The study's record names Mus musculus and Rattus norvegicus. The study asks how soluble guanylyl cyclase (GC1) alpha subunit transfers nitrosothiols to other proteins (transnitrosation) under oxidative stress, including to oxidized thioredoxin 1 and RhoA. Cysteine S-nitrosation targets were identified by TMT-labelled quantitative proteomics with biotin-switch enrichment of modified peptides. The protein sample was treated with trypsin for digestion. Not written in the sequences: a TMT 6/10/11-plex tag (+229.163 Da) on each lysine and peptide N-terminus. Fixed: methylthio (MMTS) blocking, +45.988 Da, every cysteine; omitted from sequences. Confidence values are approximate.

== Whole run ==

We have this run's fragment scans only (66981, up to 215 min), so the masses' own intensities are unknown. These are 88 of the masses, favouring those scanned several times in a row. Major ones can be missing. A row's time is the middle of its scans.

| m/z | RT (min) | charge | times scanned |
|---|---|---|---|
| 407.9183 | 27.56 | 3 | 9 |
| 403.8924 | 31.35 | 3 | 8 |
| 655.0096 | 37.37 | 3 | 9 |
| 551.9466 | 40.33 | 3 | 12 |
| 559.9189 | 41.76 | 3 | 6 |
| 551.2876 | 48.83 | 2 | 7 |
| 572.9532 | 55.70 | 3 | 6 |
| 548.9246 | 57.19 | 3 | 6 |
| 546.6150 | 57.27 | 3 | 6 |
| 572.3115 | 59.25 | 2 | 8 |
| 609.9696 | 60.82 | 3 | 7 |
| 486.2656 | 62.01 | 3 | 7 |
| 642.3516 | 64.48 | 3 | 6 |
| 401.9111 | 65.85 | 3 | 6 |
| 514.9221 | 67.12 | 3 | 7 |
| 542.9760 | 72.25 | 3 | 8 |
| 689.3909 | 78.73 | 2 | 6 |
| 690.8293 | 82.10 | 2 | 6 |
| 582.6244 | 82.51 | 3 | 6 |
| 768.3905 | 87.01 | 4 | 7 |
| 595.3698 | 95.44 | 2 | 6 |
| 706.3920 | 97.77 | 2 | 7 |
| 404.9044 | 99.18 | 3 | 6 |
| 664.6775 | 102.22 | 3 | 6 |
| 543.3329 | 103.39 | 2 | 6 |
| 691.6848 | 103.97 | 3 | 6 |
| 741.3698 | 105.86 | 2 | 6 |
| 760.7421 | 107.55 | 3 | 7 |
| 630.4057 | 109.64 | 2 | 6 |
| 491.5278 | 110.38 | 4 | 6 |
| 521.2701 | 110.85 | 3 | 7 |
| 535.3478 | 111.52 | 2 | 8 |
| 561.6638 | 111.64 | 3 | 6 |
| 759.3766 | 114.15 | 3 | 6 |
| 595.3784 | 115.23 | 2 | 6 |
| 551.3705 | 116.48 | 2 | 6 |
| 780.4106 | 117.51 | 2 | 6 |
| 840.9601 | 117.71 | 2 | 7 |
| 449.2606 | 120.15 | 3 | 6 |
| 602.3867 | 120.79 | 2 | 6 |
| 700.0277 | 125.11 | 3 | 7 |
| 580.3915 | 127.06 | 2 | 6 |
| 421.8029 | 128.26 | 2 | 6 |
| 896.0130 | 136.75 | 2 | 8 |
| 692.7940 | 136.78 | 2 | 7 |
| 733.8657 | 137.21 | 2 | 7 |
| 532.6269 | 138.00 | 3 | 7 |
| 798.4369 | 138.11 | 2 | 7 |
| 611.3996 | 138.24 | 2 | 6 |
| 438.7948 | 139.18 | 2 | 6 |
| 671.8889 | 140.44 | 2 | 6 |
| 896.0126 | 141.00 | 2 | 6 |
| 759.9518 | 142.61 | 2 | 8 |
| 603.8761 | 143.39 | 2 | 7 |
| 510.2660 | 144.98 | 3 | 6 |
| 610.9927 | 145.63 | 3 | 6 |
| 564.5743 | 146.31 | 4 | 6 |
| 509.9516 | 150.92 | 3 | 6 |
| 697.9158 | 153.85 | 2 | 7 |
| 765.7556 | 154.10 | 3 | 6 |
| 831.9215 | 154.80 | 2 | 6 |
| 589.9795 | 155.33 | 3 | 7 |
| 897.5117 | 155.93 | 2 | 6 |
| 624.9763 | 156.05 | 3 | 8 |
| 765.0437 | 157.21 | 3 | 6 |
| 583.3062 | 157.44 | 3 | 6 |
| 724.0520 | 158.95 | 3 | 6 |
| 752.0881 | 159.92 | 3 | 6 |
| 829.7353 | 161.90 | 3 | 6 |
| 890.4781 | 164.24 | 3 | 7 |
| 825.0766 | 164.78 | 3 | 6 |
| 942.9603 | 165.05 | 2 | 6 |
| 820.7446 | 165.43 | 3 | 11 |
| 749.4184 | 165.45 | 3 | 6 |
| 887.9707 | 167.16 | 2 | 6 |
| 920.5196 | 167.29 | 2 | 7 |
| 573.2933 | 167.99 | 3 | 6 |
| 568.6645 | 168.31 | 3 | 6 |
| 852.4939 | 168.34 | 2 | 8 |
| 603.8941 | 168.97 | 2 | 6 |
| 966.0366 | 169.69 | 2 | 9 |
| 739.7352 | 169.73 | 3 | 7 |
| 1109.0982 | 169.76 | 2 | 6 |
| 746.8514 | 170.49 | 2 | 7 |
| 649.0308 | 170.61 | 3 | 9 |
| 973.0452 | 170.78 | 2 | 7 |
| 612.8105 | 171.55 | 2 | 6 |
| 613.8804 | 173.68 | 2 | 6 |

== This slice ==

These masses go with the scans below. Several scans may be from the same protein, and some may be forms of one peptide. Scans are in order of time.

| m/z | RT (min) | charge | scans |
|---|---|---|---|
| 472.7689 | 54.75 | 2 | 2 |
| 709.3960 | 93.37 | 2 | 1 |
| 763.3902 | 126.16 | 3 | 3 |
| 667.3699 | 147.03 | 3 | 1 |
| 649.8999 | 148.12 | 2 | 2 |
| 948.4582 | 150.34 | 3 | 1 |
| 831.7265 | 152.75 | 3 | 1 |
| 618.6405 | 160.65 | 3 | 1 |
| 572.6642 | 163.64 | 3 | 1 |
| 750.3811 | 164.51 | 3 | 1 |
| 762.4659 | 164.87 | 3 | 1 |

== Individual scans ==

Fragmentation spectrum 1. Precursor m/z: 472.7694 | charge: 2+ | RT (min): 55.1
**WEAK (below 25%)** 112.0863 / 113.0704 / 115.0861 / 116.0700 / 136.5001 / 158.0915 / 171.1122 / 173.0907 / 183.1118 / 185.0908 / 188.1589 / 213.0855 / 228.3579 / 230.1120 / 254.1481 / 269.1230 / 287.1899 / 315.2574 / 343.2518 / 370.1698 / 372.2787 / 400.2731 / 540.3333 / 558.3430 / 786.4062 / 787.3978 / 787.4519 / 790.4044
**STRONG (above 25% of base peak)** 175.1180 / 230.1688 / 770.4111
Peaks accounted for: y1 +R (175.12) | b1 +G (287.19) | b2 +L (400.27) | b4 +AS (558.34) | y1-NH3 (158.09) | y3-NH3 (370.17) | b4-H2O (540.33) | a2 (372.28) | SP internal (185.09) | PD internal (213.09) | imm R-NH3 (112.09) | intact tag (230.17)
Sequence: GLASPDR
Reliability: 90%
Other possibilities: none found
From: A-kinase anchor protein 12 (Akap12, Q5QD51, Rattus norvegicus)

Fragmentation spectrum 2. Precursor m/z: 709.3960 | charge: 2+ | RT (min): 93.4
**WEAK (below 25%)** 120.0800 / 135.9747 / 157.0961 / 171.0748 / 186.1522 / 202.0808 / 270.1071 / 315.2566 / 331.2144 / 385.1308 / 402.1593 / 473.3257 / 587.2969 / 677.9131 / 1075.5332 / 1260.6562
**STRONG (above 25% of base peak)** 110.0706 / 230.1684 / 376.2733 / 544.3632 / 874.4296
Peaks accounted for: y1 +K (376.27) | y2 +P (473.33) | y3 +A (544.36) | y8 (1075.53) | b6 (874.43) | a1 (315.26) | intact tag (230.17)
Sequence: LTEEGDAPK
Reliability: 98%
Other possibilities: none found
From: A-kinase anchor protein 12 (Akap12, Q5QD51, Rattus norvegicus)

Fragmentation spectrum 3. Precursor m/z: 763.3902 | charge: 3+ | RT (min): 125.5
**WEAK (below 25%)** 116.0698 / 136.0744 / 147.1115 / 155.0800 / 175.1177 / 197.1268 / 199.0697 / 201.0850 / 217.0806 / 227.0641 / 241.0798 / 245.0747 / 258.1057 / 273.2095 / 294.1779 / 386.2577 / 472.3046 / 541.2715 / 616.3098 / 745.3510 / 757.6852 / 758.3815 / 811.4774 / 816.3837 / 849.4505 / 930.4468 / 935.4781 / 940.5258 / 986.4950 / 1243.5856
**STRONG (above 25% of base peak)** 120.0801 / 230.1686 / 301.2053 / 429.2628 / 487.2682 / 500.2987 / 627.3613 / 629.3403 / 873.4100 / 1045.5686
Peaks accounted for: y8 (1045.57) | y15++ (930.45) | b1 +A (301.21) | b2 +Q (429.26) | b3 +A (500.30) | b4 +E (629.34) | b5 +E (758.38) | b6 +D (873.41) | b7 +L (986.50) | b9 +QE (1243.59) | b11++ +PK (849.45) | b13++ +GD (935.48) | y2-H2O (217.08) | a1 (273.21) | a3 (472.30) | AE internal (201.09) | ED-H2O internal (227.06) | ED internal (245.07) | QE internal (258.11) | PKGD internal (627.36) | PKGDLA internal (811.48) | intact tag (230.17)
Sequence: AQAEEDLQEPKGDLAES
Reliability: 99%
Other possibilities: none found
From: A-kinase anchor protein 12 (Akap12, Q5QD51, Rattus norvegicus)

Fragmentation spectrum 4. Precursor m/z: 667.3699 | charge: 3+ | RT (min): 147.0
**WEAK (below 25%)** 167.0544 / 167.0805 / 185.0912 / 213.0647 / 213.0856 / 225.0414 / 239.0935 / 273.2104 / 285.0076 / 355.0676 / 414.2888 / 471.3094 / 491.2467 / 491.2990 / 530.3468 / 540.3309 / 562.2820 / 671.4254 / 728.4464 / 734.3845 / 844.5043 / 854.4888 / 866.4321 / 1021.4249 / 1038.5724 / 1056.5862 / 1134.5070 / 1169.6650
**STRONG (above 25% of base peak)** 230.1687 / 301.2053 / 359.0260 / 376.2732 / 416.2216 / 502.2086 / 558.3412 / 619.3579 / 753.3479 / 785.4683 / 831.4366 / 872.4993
Peaks accounted for: y1 +K (376.27) | y2 +D (491.30) | y3 +Q (619.36) | y4 +D (734.38) | y5 +P (831.44) | y5++ (416.22) | b1 +A (301.21) | b2 +L (414.29) | b3 +G (471.31) | b4 +S (558.34) | b5 +L (671.43) | b6 +G (728.45) | b7 +G (785.47) | b8 +S (872.50) | b10 +PS (1056.59) | b11 +L (1169.67) | b4-H2O (540.33) | b8-H2O (854.49) | b10-H2O (1038.57) | a1 (273.21) | a4 (530.35) | a8 (844.50) | SP-H2O internal (167.08) | SP internal (185.09) | PD internal (213.09) | intact tag (230.17)
Sequence: ALGSLGGSPSLPDQDK
Reliability: 99%
Other possibilities: none found
From: A-kinase anchor protein 12 (Akap12, Q5QD51, Rattus norvegicus)

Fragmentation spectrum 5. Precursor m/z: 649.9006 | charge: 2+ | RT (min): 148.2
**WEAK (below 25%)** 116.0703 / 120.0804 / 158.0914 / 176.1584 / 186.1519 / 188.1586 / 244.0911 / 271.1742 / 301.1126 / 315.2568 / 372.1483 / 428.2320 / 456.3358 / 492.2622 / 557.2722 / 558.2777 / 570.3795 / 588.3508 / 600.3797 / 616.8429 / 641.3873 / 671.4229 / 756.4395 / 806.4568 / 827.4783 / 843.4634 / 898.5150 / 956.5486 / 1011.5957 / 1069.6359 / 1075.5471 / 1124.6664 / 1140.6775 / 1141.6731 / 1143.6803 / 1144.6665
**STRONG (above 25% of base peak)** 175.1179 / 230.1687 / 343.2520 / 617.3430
Peaks accounted for: y1 +R (175.12) | y6 (600.38) | y8 +NE (843.46) | y9 +I (956.55) | b1 +I (343.25) | b2 +I (456.34) | b3 +N (570.38) | b5 +EG (756.44) | b6 +A (827.48) | b7 +A (898.52) | b8 +I (1011.60) | y1-NH3 (158.09) | y2-NH3 (271.17) | a1 (315.26) | prec-NH3++ (641.39) | NEG internal (301.11) | NEGA internal (372.15) | intact tag (230.17)
Sequence: IINEGAAILR
Reliability: 99%
Other possibilities: none found
From: Serine/threonine-protein phosphatase 2B catalytic subunit beta isoform (Ppp3cb, P20651, Rattus norvegicus)

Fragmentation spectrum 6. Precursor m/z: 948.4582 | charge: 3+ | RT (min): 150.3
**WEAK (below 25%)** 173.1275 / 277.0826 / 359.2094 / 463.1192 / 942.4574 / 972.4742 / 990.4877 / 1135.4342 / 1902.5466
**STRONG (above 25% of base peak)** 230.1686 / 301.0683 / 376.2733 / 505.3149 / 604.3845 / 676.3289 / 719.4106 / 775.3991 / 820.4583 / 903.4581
Peaks accounted for: y1 +K (376.27) | y2 +E (505.31) | y3 +V (604.38) | y4 +D (719.41) | y5 +T (820.46) | b1 +E (359.21) | b4 +STE (676.33) | b5 +V (775.40) | b6 +Q (903.46) | b7 +S (990.49) | b7-H2O (972.47) | prec-H2O+++ (942.46) | EM[+15.9949] internal (277.08) | intact tag (230.17)
Sequence: ESTEVQSLSLEEGEM[+15.9949]ETDVEK
Reliability: 99%
Other possibilities: none found
From: A-kinase anchor protein 12 (Akap12, Q5QD51, Rattus norvegicus)

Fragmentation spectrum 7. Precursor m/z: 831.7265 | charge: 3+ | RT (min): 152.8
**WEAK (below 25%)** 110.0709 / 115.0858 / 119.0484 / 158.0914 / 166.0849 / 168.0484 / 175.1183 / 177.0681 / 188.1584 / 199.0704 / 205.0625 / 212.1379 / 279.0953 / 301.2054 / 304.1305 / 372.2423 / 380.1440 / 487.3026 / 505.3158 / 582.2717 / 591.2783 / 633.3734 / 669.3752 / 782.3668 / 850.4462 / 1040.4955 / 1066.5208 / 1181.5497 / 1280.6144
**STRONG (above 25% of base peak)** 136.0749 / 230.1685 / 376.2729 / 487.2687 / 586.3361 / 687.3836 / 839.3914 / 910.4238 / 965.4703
Peaks accounted for: y1 +K (376.27) | y2 +E (505.32) | y3 +Q (633.37) | y4 +C (782.37) | y5 +G (839.39) | y6 +A (910.42) | y8 +GV (1066.52) | b1 +A (301.21) | b2 +A (372.24) | b3 +D (487.27) | b4 +V (586.34) | b5 +T (687.38) | b6 +Y (850.45) | b7 +D (965.47) | b9 +SE (1181.55) | b10 +V (1280.61) | y2-H2O (487.30) | b5-H2O (669.38) | M[+15.9949]G-CO internal (177.07) | M[+15.9949]G internal (205.06) | YD internal (279.10) | VM[+15.9949]G internal (304.13) | TYD internal (380.14) | imm Y (136.07) | intact tag (230.17)
Sequence: AADVTYDSEVM[+15.9949]GVAGCQEK
Reliability: 99%
Other possibilities: none found
From: A-kinase anchor protein 12 (Akap12, Q5QD51, Rattus norvegicus)

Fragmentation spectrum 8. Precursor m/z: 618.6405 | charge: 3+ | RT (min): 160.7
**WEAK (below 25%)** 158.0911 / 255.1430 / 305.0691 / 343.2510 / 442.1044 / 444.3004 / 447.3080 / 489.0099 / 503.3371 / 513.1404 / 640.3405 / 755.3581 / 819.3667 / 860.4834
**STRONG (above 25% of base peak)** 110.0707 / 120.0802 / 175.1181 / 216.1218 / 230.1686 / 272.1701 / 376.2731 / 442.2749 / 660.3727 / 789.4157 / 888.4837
Peaks accounted for: y1 +R (175.12) | y2 +P (272.17) | y4 +GI (442.27) | y7 +DM[+15.9949]D (819.37) | b1 +L (343.25) | b2 +T (444.30) | b4 +SE (660.37) | b5 +E (789.42) | b6 +V (888.48) | y1-NH3 (158.09) | y2-NH3 (255.14) | y6-CH4SO (640.34) | a3 (503.34) | a6 (860.48) | imm F (120.08) | intact tag (230.17)
Sequence: LTSEEVFDM[+15.9949]DGIPR
Reliability: 99%
Other possibilities: none found
From: Serine/threonine-protein phosphatase 2B catalytic subunit beta isoform (Ppp3cb, P20651, Rattus norvegicus)

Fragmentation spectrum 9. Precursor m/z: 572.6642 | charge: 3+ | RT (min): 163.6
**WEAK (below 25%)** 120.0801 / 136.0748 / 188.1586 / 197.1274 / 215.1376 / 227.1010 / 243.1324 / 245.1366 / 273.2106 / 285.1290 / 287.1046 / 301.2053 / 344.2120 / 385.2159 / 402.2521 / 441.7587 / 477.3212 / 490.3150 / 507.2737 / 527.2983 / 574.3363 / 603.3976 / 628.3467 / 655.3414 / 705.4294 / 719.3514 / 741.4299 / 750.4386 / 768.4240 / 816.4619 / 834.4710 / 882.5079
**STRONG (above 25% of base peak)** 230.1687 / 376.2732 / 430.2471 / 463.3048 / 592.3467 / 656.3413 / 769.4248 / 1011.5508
Peaks accounted for: y1 +K (376.27) | y2 +S (463.30) | y3 +E (592.35) | y4 +L (705.43) | y5 +E (834.47) | b1 +A (301.21) | b2 +E (430.25) | b3 +P (527.30) | b4 +E (656.34) | b5 +I (769.42) | b6 +L (882.51) | b7 +E (1011.55) | y3-H2O (574.34) | y4-H2O++ (344.21) | y5-H2O (816.46) | a1 (273.21) | a2 (402.25) | a4 (628.35) | a5 (741.43) | EI-CO internal (215.14) | EP internal (227.10) | EI internal (243.13) | intact tag (230.17)
Sequence: AEPEILELESK
Reliability: 99%
Other possibilities: none found
From: A-kinase anchor protein 12 (Akap12, Q5QD51, Rattus norvegicus)

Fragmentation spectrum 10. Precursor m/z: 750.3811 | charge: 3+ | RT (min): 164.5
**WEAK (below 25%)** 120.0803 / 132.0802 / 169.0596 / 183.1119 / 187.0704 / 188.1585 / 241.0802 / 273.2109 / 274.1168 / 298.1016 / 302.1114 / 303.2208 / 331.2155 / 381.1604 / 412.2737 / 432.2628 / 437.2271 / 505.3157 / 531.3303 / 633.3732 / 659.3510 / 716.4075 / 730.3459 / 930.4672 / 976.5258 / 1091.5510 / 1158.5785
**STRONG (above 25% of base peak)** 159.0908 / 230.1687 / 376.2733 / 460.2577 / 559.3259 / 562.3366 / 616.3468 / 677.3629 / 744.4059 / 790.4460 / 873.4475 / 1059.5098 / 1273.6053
Peaks accounted for: y1 +K (376.27) | y2 +E (505.32) | y3 +G (562.34) | y4 +D (677.36) | y5 +L (790.45) | y6 +W (976.53) | y7 +D (1091.55) | b1 +T (331.22) | b2 +E (460.26) | b3 +V (559.33) | b4 +G (616.35) | b5 +Q (744.41) | b6 +E (873.45) | b7 +G (930.47) | b8 +E (1059.51) | b9 +V (1158.58) | b10 +D (1273.61) | y4-H2O (659.35) | a1 (303.22) | a2 (432.26) | a3 (531.33) | a5 (716.41) | EG-H2O internal (169.06) | EG internal (187.07) | DW-CO internal (274.12) | DW internal (302.11) | imm W (159.09) | intact tag (230.17)
Sequence: TEVGQEGEVDWLDGEK
Reliability: 99%
Other possibilities: none found
From: A-kinase anchor protein 12 (Akap12, Q5QD51, Rattus norvegicus)

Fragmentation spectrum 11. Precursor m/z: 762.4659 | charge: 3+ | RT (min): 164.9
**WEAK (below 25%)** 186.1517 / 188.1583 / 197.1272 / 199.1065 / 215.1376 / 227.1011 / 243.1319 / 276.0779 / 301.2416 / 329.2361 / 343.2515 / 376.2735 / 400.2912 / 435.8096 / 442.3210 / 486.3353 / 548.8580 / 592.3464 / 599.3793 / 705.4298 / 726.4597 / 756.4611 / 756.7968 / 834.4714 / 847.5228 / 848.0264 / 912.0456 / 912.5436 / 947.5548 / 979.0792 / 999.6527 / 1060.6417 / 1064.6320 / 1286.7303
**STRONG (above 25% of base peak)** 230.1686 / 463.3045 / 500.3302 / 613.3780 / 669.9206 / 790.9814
Compared with scan 9, this peptide measures about 569.41 Da heavier. Shared peaks include scan 9's y1, y2, y3, y4 and y5. Shifted by that mass: scan 9's b2 to 999.65 (b5 here).
Peaks accounted for: y1 +K (376.27) | y2 +S (463.30) | y3 +E (592.35) | y4 +L (705.43) | y5 +E (834.47) | y6 +L (947.55) | y7 +I (1060.64) | y9 +PE (1286.73) | y13++ (979.08) | b1 +V (329.24) | b2 +L (442.32) | b3++ +K (400.29) | b4++ +A (435.81) | b5 +E (999.65) | b5++ (500.33) | b6++ +P (548.86) | b7++ +E (613.38) | b8++ +I (669.92) | b9++ +L (726.46) | b10++ +E (790.98) | b11++ +L (847.52) | b12++ +E (912.05) | a1 (301.24) | prec-H2O+++ (756.46) | EP-CO internal (199.11) | EI-CO internal (215.14) | EP internal (227.10) | EI internal (243.13) | intact tag (230.17) | prec-H2O+++ iso1 (756.80) | b11++ iso1 (848.03) | b12++ iso1 (912.54)
Sequence: VLKAEPEILELESK
Reliability: 99%
Other possibilities: none found
From: A-kinase anchor protein 12 (Akap12, Q5QD51, Rattus norvegicus)

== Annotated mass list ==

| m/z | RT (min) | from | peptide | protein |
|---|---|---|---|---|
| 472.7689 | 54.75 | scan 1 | GLASPDR | Akap12 |
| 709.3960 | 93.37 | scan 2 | LTEEGDAPK | Akap12 |
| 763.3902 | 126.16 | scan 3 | AQAEEDLQEPKGDLAES | Akap12 |
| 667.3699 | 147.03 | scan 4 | ALGSLGGSPSLPDQDK | Akap12 |
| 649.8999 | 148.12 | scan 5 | IINEGAAILR | Ppp3cb |
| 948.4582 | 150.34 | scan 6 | ESTEVQSLSLEEGEM[+15.9949]ETDVEK | Akap12 |
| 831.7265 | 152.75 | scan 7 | AADVTYDSEVM[+15.9949]GVAGCQEK | Akap12 |
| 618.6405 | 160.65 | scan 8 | LTSEEVFDM[+15.9949]DGIPR | Ppp3cb |
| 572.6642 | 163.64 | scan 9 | AEPEILELESK | Akap12 |
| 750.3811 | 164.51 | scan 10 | TEVGQEGEVDWLDGEK | Akap12 |
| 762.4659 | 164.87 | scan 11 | VLKAEPEILELESK | Akap12 |

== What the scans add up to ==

- Scans 1, 2, 3, 4, 6, 7, 9, 10 and 11: 9 peptides of A-kinase anchor protein 12 (Akap12, Q5QD51, Rattus norvegicus). These scans cover residues 1229-1244, 1262-1301, 1345-1360, 1489-1502, 1568-1574, 1645-1653 and 1671-1687 of its 1687 residues.
- Scans 5 and 8: 2 peptides of Serine/threonine-protein phosphatase 2B catalytic subunit beta isoform (Ppp3cb, P20651, Rattus norvegicus). These scans cover residues 38-51 and 73-82 of its 525 residues.